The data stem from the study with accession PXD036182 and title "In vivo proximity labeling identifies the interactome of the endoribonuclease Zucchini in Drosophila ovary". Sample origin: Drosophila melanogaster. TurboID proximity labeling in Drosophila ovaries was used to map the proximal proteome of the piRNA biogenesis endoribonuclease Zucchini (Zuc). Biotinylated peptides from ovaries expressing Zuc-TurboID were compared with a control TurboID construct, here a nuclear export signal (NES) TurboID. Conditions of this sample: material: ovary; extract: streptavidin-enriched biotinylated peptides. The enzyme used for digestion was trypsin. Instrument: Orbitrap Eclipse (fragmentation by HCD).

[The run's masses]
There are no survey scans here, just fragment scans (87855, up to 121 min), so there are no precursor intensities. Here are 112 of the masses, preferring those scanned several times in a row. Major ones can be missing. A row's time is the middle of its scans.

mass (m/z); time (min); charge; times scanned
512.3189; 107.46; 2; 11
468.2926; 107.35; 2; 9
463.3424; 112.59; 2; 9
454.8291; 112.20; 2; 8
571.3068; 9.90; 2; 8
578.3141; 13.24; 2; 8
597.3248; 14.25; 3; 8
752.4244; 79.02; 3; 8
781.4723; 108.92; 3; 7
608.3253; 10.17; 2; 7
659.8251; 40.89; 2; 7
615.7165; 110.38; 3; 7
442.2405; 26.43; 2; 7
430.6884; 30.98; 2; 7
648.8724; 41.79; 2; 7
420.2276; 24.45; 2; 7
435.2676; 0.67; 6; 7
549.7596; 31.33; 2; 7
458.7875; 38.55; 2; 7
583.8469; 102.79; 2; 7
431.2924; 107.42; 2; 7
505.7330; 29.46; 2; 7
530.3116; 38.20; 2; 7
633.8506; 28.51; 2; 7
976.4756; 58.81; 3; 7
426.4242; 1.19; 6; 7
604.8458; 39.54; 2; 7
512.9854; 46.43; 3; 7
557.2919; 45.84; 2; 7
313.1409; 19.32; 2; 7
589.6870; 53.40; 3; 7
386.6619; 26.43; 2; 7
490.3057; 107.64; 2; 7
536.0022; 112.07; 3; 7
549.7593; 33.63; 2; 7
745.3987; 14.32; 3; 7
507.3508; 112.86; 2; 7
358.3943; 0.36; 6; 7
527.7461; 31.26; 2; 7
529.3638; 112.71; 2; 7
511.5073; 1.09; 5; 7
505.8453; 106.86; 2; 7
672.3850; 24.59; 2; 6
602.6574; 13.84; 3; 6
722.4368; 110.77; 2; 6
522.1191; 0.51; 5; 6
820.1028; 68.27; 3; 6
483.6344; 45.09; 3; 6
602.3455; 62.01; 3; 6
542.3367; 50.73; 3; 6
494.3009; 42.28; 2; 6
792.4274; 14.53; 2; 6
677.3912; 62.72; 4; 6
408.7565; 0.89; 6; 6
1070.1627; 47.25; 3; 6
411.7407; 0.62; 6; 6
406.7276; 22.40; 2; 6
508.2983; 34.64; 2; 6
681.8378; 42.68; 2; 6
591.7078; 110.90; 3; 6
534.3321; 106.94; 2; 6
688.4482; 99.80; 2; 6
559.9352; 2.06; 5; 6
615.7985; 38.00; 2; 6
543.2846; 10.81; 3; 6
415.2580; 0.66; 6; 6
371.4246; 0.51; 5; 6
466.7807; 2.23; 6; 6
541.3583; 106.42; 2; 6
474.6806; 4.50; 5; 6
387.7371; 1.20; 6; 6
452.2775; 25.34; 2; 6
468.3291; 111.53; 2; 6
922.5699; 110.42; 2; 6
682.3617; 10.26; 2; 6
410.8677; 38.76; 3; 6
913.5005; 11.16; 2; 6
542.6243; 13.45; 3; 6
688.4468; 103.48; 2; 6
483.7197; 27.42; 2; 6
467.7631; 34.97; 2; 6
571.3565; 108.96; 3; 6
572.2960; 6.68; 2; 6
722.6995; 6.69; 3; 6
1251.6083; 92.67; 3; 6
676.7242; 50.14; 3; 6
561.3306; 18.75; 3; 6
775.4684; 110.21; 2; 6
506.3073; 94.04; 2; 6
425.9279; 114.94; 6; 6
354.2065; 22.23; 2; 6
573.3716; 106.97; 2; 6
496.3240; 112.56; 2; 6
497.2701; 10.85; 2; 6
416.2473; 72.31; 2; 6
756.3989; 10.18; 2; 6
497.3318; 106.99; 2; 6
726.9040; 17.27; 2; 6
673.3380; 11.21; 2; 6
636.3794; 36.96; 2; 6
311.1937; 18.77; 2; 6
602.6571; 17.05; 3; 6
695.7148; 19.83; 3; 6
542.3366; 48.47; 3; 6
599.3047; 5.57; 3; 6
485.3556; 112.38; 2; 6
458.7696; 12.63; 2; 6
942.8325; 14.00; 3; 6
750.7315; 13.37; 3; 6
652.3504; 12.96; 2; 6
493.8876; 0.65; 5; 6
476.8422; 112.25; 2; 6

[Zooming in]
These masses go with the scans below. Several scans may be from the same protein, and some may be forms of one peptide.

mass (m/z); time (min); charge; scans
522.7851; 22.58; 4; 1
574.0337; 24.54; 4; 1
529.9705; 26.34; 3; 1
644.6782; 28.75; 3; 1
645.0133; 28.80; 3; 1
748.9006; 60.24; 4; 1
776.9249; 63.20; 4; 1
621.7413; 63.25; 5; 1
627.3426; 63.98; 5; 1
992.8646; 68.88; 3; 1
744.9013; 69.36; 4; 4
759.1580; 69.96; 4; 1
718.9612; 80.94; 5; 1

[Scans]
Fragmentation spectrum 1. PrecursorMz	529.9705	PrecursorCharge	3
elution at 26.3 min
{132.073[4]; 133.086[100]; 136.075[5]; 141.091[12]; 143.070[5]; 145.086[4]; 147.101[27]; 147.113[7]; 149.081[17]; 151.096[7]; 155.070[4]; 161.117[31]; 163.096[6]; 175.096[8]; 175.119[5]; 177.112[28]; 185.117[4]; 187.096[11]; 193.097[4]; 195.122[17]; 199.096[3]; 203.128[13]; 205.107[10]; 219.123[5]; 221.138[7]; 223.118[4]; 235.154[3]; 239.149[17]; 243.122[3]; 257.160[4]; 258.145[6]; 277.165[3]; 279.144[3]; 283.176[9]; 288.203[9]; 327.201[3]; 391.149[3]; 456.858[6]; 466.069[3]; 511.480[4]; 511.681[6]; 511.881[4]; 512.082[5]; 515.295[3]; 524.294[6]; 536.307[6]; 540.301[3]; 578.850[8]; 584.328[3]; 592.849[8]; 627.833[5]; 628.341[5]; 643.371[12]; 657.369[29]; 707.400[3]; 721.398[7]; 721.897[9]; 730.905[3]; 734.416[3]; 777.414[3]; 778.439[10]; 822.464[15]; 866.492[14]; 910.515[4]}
Best candidate: RASWRIITSIEQK
Probability: 90%
Source protein: 14-3-3 protein epsilon (14-3-3epsilon, P92177)
Assigned peaks:
147.11: y1
536.31: b9(2+)
592.85: b10(2+)
721.40: b12(2+)
257.16: y2-H2O
258.15: y2-NH3
707.40: y12-H2O(2+)
866.49: b7-NH3
524.29: precursor-NH3(3+)
721.90: b12(2+) iso1

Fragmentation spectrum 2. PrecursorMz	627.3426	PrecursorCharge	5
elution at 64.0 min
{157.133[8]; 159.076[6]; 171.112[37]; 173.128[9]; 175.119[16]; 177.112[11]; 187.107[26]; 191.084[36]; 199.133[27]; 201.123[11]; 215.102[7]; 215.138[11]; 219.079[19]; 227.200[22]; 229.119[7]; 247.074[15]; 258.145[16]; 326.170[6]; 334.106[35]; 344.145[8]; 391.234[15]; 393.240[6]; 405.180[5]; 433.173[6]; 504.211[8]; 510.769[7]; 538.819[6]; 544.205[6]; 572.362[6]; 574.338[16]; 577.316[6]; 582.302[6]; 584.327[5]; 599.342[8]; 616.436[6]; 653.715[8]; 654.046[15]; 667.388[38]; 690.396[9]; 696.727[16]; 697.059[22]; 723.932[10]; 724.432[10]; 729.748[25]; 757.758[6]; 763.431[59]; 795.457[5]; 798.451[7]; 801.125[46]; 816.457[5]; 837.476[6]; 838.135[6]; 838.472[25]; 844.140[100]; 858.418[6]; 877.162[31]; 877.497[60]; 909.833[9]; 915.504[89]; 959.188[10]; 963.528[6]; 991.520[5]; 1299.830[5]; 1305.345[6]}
Best candidate: VASMDVELTVEERNLLSVAYKNVIGARR
Probability: 99%
Source protein: 14-3-3 protein epsilon (14-3-3epsilon, P92177)
Assigned peaks:
175.12: y1
572.36: y5
393.24: y7(2+)
538.82: y9(2+)
574.34: y10(2+)
667.39: y12(2+)
723.93: y13(2+)
653.72: y17(3+)
696.73: y18(3+)
729.75: y19(3+)
763.43: y20(3+)
801.13: y21(3+)
844.14: y22(3+)
877.16: y23(3+)
915.50: y24(3+)
959.19: y25(3+)
171.11: b2
258.15: b3
504.21: b5
159.08: int AS
173.13: int TV-CO
187.11: int SV
191.08: int SM-CO
201.12: int TV
215.10: int DV
215.14: int LT
219.08: int SM
229.12: int VE
247.07: int MD
334.11: int SMD
344.15: int DVE
433.17: int SMDV
654.05: y17(3+) iso1
697.06: y18(3+) iso1
724.43: y13(2+) iso1
877.50: y23(3+) iso1

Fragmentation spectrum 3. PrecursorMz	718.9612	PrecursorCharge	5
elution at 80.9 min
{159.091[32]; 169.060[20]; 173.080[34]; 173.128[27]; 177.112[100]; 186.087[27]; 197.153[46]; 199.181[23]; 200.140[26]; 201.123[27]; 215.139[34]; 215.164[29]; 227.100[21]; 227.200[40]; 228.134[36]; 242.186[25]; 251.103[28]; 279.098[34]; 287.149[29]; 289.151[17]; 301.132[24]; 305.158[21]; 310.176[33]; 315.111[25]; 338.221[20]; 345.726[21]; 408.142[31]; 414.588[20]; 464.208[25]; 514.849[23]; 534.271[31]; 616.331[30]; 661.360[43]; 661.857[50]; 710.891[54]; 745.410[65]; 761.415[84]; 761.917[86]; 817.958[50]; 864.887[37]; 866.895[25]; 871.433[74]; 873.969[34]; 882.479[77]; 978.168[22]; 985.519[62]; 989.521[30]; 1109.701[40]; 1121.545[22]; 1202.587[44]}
Best candidate: YDEMVEAMKKVASMDVELTVEERNLLSVAYK
Probability: 90%
Source protein: 14-3-3 protein epsilon (14-3-3epsilon, P92177)
Assigned peaks:
310.18: y2
661.36: y11(2+)
710.89: y12(2+)
761.42: y13(2+)
817.96: y14(2+)
882.48: y15(2+)
989.52: y17(2+)
279.10: b2
408.14: b3
864.89: b15(2+)
873.97: y15-NH3(2+)
251.10: a2
661.86: y11(2+) iso1
761.92: y13(2+) iso1

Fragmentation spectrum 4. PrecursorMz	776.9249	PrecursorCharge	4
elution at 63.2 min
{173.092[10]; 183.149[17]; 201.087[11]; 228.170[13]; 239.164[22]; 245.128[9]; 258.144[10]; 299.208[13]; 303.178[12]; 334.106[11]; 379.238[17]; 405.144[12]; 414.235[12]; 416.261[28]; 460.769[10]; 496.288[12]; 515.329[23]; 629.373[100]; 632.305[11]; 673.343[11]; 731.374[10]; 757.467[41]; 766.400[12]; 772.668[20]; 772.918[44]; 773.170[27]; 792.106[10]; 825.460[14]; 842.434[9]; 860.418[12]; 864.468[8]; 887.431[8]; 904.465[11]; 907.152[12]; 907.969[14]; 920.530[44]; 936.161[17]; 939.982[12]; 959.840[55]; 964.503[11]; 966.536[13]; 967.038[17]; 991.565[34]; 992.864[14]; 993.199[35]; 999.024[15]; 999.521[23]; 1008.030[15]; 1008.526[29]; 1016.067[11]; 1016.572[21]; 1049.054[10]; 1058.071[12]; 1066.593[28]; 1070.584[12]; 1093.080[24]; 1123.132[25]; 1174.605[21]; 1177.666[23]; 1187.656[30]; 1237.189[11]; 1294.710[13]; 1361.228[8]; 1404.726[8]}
Best candidate: KVASMDVELTVEERNLLSVAYKNVIGAR
Probability: 99%
Source protein: 14-3-3 protein epsilon (14-3-3epsilon, P92177)
Assigned peaks:
303.18: y3
416.26: y4
515.33: y5
629.37: y6
757.47: y7
379.24: y7(2+)
920.53: y8
460.77: y8(2+)
991.57: y9
496.29: y9(2+)
1177.67: y11
966.54: y17(2+)
1016.07: y18(2+)
1066.59: y19(2+)
1123.13: y20(2+)
1187.66: y21(2+)
792.11: y21(3+)
1237.19: y22(2+)
1294.71: y23(2+)
907.15: y24(3+)
936.16: y25(3+)
959.84: y26(3+)
992.86: y27(3+)
228.17: b2
299.21: b3
632.31: b6
731.37: b7
860.42: b8
907.97: b16(2+)
964.50: b17(2+)
1008.03: b18(2+)
1093.08: b20(2+)
1174.61: b21(2+)
1058.07: y19-NH3(2+)
999.02: b18-H2O(2+)
999.52: b18-NH3(2+)
1049.05: b19-NH3(2+)
772.67: precursor-NH3(4+)
258.14: int VAS
334.11: int SMD
405.14: int ASMD
772.92: precursor-NH3(4+) iso1
773.17: precursor-NH3(4+) iso2
967.04: y17(2+) iso1
993.20: y27(3+) iso1
1008.53: b18(2+) iso1
1016.57: y18(2+) iso1

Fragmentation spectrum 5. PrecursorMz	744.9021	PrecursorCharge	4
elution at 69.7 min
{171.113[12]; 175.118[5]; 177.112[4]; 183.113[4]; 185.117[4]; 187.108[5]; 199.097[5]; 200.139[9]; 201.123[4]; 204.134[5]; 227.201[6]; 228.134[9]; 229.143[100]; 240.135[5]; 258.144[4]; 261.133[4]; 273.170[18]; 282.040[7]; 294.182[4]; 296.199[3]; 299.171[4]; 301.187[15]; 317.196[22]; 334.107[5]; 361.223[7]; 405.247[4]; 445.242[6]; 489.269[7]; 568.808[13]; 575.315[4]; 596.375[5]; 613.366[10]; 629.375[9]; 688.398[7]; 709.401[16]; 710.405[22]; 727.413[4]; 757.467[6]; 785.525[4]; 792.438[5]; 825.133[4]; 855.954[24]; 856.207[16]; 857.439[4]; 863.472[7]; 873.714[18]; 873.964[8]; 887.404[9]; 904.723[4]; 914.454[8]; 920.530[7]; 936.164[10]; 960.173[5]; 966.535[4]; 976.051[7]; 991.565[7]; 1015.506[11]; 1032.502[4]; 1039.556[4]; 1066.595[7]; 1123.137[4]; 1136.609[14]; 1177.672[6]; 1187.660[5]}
Against scan 4, the neutral mass is about 128.09 Da lighter. Recurring here: that scan's y8, y9, y11, y17(2+), y19(2+), y20(2+), y21(2+) and y25(3+). Moved by the same mass: that scan's b3 to 171.11 (b2 here).
Best candidate: VASMDVELTVEERNLLSVAYKNVIGAR
Probability: 99%
Source protein: 14-3-3 protein epsilon (14-3-3epsilon, P92177)
Assigned peaks:
175.12: y1
629.38: y6
757.47: y7
920.53: y8
991.57: y9
1177.67: y11
966.54: y17(2+)
1066.60: y19(2+)
1123.14: y20(2+)
1187.66: y21(2+)
825.13: y22(3+)
863.47: y23(3+)
936.16: y25(3+)
171.11: b2
258.14: b3
240.14: b3-H2O

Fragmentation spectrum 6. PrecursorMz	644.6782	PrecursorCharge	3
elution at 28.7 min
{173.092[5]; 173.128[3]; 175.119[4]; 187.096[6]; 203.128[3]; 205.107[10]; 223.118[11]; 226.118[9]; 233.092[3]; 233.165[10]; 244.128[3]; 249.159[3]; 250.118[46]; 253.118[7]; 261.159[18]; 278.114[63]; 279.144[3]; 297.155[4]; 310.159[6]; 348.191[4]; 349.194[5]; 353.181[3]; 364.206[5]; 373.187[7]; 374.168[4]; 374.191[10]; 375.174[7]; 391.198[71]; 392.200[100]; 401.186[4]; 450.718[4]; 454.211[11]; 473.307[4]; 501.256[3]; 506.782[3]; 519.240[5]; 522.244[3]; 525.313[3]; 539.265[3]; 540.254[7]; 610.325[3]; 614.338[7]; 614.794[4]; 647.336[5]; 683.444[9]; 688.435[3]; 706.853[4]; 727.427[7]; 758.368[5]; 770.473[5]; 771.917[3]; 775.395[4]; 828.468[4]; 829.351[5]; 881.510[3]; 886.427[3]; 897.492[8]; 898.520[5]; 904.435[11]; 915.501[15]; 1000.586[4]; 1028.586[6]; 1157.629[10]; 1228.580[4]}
Best candidate: ASWRIITSIEQKEENK
Probability: 99%
Source protein: 14-3-3 protein epsilon (14-3-3epsilon, P92177)
Assigned peaks:
261.16: y2
519.24: y4
647.34: y5
775.40: y6
904.44: y7
501.26: b4
614.34: b5
727.43: b6
828.47: b7
915.50: b8
1028.59: b9
1157.63: b10
771.92: b13(2+)
244.13: y2-NH3
758.37: y6-NH3
886.43: y7-H2O
897.49: b8-H2O
1000.59: a9

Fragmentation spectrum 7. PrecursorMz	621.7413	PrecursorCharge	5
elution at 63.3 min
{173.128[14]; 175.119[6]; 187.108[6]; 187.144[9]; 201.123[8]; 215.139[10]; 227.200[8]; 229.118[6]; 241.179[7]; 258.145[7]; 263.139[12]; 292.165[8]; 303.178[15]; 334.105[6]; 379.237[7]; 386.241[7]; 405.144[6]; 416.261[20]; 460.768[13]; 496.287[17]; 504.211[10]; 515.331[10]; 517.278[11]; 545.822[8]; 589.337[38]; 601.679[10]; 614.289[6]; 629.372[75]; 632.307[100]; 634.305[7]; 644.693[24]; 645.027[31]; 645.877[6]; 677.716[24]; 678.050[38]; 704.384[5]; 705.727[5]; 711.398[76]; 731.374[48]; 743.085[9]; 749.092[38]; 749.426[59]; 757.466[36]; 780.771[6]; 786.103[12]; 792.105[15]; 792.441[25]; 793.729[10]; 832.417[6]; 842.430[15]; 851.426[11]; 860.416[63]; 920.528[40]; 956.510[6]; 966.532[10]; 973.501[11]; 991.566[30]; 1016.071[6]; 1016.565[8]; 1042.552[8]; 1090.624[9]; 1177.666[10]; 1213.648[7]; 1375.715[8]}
Same neutral mass as scan 4, in a different charge state and at about the same time. Recurring here: scan 4's y8, y8(2+), y9, y9(2+), y11, y17(2+), y18(2+) and y21(3+).
Best candidate: KVASMDVELTVEERNLLSVAYKNVIGAR
Probability: 99%
Source protein: 14-3-3 protein epsilon (14-3-3epsilon, P92177)
Assigned peaks:
175.12: y1
303.18: y3
416.26: y4
515.33: y5
629.37: y6
757.47: y7
379.24: y7(2+)
920.53: y8
460.77: y8(2+)
991.57: y9
496.29: y9(2+)
545.82: y10(2+)
1177.67: y11
589.34: y11(2+)
645.88: y12(2+)
601.68: y16(3+)
966.53: y17(2+)
644.69: y17(3+)
1016.07: y18(2+)
677.72: y18(3+)
711.40: y19(3+)
749.09: y20(3+)
792.11: y21(3+)
386.24: b4
517.28: b5
632.31: b6
731.37: b7
860.42: b8
973.50: b9
851.43: b15(2+)
832.42: a8
173.13: int TV-CO
187.11: int SV
187.14: int LT-CO
201.12: int TV
215.14: int LT
229.12: int VE
258.15: int VAS
292.17: int YK
334.11: int SMD
405.14: int ASMD
645.03: y17(3+) iso1
678.05: y18(3+) iso1
749.43: y20(3+) iso1
792.44: y21(3+) iso1
1016.57: y18(2+) iso1

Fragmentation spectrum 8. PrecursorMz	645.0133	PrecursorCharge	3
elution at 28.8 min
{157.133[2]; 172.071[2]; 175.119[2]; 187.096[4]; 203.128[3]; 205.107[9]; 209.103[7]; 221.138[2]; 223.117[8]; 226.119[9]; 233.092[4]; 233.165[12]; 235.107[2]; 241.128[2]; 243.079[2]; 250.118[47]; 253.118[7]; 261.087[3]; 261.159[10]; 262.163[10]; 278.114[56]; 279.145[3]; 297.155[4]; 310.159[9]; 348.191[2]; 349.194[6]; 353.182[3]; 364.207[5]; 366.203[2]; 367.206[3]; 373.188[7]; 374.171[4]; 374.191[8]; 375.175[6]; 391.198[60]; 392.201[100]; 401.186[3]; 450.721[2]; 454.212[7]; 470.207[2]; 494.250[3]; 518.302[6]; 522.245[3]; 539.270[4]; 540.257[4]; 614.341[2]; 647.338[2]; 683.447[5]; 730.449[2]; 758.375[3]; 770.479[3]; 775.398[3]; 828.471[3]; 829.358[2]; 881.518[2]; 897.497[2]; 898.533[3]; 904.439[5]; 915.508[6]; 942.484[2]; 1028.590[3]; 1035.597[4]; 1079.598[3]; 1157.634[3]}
Best candidate: ASWRIITSIEQKEENK with an M+1 precursor
Probability: 90%
Source protein: 14-3-3 protein epsilon (14-3-3epsilon, P92177)
Assigned peaks:
261.16: y2
647.34: y5
775.40: y6
904.44: y7
614.34: b5
828.47: b7
915.51: b8
1028.59: b9
1157.63: b10
758.38: y6-NH3
897.50: b8-H2O

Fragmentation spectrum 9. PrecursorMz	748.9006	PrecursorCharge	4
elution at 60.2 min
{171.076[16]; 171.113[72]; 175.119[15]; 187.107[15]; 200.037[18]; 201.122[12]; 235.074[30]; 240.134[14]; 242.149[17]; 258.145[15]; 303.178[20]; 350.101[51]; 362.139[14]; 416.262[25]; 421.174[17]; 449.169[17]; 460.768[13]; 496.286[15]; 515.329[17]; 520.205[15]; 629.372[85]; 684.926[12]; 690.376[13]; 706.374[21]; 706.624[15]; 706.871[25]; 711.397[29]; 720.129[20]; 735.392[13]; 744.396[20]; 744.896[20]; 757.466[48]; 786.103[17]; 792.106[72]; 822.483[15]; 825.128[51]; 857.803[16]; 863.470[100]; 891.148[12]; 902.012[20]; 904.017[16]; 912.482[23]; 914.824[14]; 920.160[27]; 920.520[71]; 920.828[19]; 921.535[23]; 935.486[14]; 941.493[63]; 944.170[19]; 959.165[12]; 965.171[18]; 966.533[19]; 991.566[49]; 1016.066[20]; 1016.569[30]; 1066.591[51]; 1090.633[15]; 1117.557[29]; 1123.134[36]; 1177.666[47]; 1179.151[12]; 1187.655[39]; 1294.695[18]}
Against scan 5, this peptide measures about 15.99 Da heavier. Recurring here: that scan's y9, y11, y17(2+), y19(2+), y20(2+), y21(2+), y22(3+) and y23(3+). Moved by the same mass, divided by the ion's charge: that scan's y25(3+) to 941.49.
Best candidate: VASM[Oxidation]DVELTVEERNLLSVAYKNVIGAR
Probability: 99%
Source protein: 14-3-3 protein epsilon (14-3-3epsilon, P92177)
Assigned peaks:
175.12: y1
303.18: y3
416.26: y4
515.33: y5
629.37: y6
757.47: y7
920.52: y8
460.77: y8(2+)
991.57: y9
496.29: y9(2+)
1090.63: y10
1177.67: y11
902.01: y16(2+)
966.53: y17(2+)
1016.07: y18(2+)
1066.59: y19(2+)
711.40: y19(3+)
1123.13: y20(2+)
1187.66: y21(2+)
792.11: y21(3+)
825.13: y22(3+)
1294.70: y23(2+)
863.47: y23(3+)
912.48: y24(3+)
941.49: y25(3+)
706.37: y25(4+)
965.17: y26(3+)
171.11: b2
258.15: b3
520.21: b5
1179.15: y21-NH3(2+)
240.13: b3-H2O
744.40: precursor-H2O(4+)
187.11: int SV
201.12: int TV
235.07: int SM[Oxidation]
242.15: int IGA
350.10: int SM[Oxidation]D
362.14: int M[Oxidation]DV
449.17: int SM[Oxidation]DV
706.62: y25(4+) iso1
706.87: y25(4+) iso2
1016.57: y18(2+) iso1

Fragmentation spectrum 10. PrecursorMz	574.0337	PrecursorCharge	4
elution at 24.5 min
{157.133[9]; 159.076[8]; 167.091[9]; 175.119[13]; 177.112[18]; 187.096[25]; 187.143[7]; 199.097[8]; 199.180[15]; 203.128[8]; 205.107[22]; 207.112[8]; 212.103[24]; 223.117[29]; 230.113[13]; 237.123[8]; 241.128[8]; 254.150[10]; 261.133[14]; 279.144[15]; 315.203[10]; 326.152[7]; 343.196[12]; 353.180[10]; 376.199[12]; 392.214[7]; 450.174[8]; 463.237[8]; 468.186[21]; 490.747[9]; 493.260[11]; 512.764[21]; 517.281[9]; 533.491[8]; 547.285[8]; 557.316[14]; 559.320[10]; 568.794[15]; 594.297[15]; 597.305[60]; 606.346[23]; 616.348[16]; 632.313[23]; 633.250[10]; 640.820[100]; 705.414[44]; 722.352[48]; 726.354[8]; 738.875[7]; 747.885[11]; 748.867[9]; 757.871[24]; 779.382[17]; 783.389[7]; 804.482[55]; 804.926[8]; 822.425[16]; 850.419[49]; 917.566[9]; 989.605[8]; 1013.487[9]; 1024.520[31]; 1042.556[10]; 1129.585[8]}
Best candidate: VNRDFFAYSGGVYRETAANR
Probability: 90%
Source protein: RE01730p (Swim, Q7JWQ7)
Assigned peaks:
175.12: y1
490.75: y8(2+)
568.79: y10(2+)
597.31: y11(2+)
640.82: y12(2+)
722.35: y13(2+)
757.87: y14(2+)
632.31: b5
779.38: b6
850.42: b7
1013.49: b8
748.87: y14-H2O(2+)
822.43: a7

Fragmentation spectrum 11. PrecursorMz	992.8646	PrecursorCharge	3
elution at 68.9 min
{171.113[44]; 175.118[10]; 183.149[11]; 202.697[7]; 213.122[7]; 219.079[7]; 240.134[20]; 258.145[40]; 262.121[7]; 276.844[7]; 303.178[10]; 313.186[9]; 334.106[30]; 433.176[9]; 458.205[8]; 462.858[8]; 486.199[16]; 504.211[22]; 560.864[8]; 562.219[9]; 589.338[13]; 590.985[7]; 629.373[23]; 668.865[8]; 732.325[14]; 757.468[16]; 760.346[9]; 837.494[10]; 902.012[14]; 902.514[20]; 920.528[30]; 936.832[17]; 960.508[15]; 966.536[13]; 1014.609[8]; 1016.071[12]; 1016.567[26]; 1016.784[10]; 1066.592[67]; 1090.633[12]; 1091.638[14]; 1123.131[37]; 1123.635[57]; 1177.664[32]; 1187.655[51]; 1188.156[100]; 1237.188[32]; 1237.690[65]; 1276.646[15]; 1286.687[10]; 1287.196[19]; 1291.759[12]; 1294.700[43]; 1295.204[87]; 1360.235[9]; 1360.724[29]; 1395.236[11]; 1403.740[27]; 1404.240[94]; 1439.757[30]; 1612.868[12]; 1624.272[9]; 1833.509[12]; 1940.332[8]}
Same neutral mass as scan 5, at another charge. Recurring here: that scan's y6, y7, y8, y11, y17(2+), y19(2+), y20(2+) and y21(2+).
Best candidate: VASMDVELTVEERNLLSVAYKNVIGAR
Probability: 99%
Source protein: 14-3-3 protein epsilon (14-3-3epsilon, P92177)
Assigned peaks:
175.12: y1
303.18: y3
629.37: y6
757.47: y7
920.53: y8
1090.63: y10
1177.66: y11
589.34: y11(2+)
837.49: y15(2+)
902.01: y16(2+)
966.54: y17(2+)
1016.07: y18(2+)
1066.59: y19(2+)
1123.13: y20(2+)
1187.66: y21(2+)
1237.19: y22(2+)
1294.70: y23(2+)
1360.24: y24(2+)
1403.74: y25(2+)
171.11: b2
258.15: b3
504.21: b5
732.33: b7
1395.24: y25-NH3(2+)
240.13: b3-H2O
486.20: b5-H2O
219.08: int SM
334.11: int SMD
433.18: int SMDV
902.51: y16(2+) iso1
1016.57: y18(2+) iso1
1091.64: y10 iso1
1123.64: y20(2+) iso1
1188.16: y21(2+) iso1
1237.69: y22(2+) iso1
1295.20: y23(2+) iso1

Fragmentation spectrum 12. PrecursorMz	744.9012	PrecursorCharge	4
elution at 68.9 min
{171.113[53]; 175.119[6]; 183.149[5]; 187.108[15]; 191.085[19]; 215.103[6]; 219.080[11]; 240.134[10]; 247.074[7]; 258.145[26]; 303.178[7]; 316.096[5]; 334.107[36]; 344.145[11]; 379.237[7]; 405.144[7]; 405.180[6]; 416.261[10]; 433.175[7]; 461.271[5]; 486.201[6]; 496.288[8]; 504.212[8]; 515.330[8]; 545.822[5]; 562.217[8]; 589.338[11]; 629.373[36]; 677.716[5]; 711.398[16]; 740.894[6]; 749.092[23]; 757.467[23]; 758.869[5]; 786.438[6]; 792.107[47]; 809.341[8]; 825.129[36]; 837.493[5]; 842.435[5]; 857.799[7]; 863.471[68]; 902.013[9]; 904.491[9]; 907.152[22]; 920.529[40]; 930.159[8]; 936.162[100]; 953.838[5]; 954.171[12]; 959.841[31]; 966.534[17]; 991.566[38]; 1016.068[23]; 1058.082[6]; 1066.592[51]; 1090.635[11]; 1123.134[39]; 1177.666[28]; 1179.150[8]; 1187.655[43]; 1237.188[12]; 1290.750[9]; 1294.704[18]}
The same precursor as scan 5. Shared peaks include that scan's y11, y17(2+), y19(2+), y20(2+), y21(2+), y22(3+), y23(3+) and y25(3+).
Best candidate: VASMDVELTVEERNLLSVAYKNVIGAR
Probability: 99%
Source protein: 14-3-3 protein epsilon (14-3-3epsilon, P92177)
Assigned peaks:
175.12: y1
303.18: y3
416.26: y4
515.33: y5
629.37: y6
757.47: y7
379.24: y7(2+)
920.53: y8
991.57: y9
496.29: y9(2+)
1090.64: y10
545.82: y10(2+)
1177.67: y11
589.34: y11(2+)
1290.75: y12
837.49: y15(2+)
902.01: y16(2+)
966.53: y17(2+)
1016.07: y18(2+)
677.72: y18(3+)
1066.59: y19(2+)
711.40: y19(3+)
1123.13: y20(2+)
749.09: y20(3+)
1187.66: y21(2+)
792.11: y21(3+)
1237.19: y22(2+)
825.13: y22(3+)
1294.70: y23(2+)
863.47: y23(3+)
907.15: y24(3+)
936.16: y25(3+)
959.84: y26(3+)
171.11: b2
258.15: b3
504.21: b5
1058.08: y19-NH3(2+)
1179.15: y21-NH3(2+)
240.13: b3-H2O
486.20: b5-H2O
187.11: int SV
191.09: int SM-CO
215.10: int DV
219.08: int SM
247.07: int MD
316.10: int SMD-H2O
334.11: int SMD
344.15: int DVE
405.14: int ASMD
433.18: int SMDV

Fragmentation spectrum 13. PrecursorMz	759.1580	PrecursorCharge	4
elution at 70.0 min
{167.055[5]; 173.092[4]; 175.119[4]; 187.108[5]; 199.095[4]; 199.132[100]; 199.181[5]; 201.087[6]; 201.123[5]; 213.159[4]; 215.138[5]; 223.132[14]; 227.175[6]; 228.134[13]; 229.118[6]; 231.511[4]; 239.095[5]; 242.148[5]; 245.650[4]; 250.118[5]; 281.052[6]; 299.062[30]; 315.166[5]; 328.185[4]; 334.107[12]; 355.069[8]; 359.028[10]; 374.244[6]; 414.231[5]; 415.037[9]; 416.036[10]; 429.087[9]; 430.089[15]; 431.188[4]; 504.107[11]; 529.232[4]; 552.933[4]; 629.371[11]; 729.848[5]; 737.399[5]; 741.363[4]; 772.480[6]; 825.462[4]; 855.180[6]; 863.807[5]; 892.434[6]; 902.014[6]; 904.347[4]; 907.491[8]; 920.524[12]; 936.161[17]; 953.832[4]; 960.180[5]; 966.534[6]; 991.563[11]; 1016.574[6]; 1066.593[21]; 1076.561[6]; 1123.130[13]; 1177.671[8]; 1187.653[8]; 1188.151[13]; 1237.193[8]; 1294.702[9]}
Relative to scan 5, this peptide measures about 57.02 Da heavier. Shared peaks include that scan's y8, y9, y11, y17(2+), y19(2+), y20(2+), y21(2+) and y25(3+). Moved by the same mass: that scan's b2 to 228.13, b3 to 315.17.
Best candidate: [Carbamidomethyl]-VASMDVELTVEERNLLSVAYKNVIGAR
Probability: 60%
Other contenders: other (40%)
Source protein: 14-3-3 protein epsilon (14-3-3epsilon, P92177), if the peptide is right
Assigned peaks:
175.12: y1
629.37: y6
920.52: y8
991.56: y9
1177.67: y11
902.01: y16(2+)
966.53: y17(2+)
1066.59: y19(2+)
1123.13: y20(2+)
1187.65: y21(2+)
1237.19: y22(2+)
1294.70: y23(2+)
936.16: y25(3+)
228.13: b2
315.17: b3
953.83: b26(3+)
242.15: int IGA
334.11: int SMD
529.23: int EERN
1188.15: y21(2+) iso1

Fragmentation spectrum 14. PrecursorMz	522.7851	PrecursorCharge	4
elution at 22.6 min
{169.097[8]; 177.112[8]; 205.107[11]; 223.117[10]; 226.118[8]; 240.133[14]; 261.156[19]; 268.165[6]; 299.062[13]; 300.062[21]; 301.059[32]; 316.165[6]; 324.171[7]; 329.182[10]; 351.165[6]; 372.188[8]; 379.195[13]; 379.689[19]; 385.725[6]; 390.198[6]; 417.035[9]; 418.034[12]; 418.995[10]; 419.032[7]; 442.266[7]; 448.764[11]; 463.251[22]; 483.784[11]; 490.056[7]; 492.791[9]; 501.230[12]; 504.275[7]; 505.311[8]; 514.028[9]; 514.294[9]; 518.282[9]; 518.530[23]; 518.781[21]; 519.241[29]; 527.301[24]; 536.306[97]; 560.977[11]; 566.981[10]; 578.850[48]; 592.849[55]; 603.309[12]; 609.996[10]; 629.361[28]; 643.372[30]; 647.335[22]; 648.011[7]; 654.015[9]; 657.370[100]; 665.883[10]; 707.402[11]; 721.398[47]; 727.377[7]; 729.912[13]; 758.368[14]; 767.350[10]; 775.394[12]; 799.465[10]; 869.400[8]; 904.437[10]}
Relative to scan 6, this peptide measures about 156.10 Da heavier. Shared peaks include scan 6's y2, y4, y5, y6 and y7.
Best candidate: RASWRIITSIEQKEENK
Probability: 99%
Source protein: 14-3-3 protein epsilon (14-3-3epsilon, P92177)
Assigned peaks:
261.16: y2
390.20: y3
519.24: y4
647.34: y5
324.17: y5(2+)
775.39: y6
904.44: y7
603.31: y10(2+)
329.18: b5(2+)
385.73: b6(2+)
442.27: b7(2+)
492.79: b8(2+)
536.31: b9(2+)
592.85: b10(2+)
721.40: b12(2+)
566.98: b14(3+)
610.00: b15(3+)
648.01: b16(3+)
372.19: y3-H2O
501.23: y4-H2O
758.37: y6-NH3
379.20: y6-H2O(2+)
379.69: y6-NH3(2+)
483.78: b8-H2O(2+)
527.30: b9-H2O(2+)
518.28: precursor-H2O(4+)
518.53: precursor-NH3(4+)
518.78: precursor-NH3(4+) iso1

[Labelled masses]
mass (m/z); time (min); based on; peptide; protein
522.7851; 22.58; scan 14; RASWRIITSIEQKEENK; 14-3-3epsilon
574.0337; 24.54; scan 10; VNRDFFAYSGGVYRETAANR; Swim
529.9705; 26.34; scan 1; RASWRIITSIEQK; 14-3-3epsilon
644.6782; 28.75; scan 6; ASWRIITSIEQKEENK; 14-3-3epsilon
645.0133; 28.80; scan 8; ASWRIITSIEQKEENK with an M+1 precursor; 14-3-3epsilon
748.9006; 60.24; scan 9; VASM[Oxidation]DVELTVEERNLLSVAYKNVIGAR; 14-3-3epsilon
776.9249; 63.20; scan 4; KVASMDVELTVEERNLLSVAYKNVIGAR; 14-3-3epsilon
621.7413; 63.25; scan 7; KVASMDVELTVEERNLLSVAYKNVIGAR; 14-3-3epsilon
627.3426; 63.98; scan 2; VASMDVELTVEERNLLSVAYKNVIGARR; 14-3-3epsilon
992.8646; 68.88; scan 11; VASMDVELTVEERNLLSVAYKNVIGAR; 14-3-3epsilon
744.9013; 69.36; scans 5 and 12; VASMDVELTVEERNLLSVAYKNVIGAR; 14-3-3epsilon
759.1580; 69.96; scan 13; [Carbamidomethyl]-VASMDVELTVEERNLLSVAYKNVIGAR (uncertain); 14-3-3epsilon, if the peptide is right
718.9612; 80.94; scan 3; YDEMVEAMKKVASMDVELTVEERNLLSVAYK; 14-3-3epsilon

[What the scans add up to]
- Scans 1, 2, 3, 4, 5, 6, 7, 8, 9, 11, 12 and 14: 7 peptides of 14-3-3 protein epsilon (14-3-3epsilon, P92177). These scans cover residues 20-73 of its 262 residues. Scan 13 may belong here too.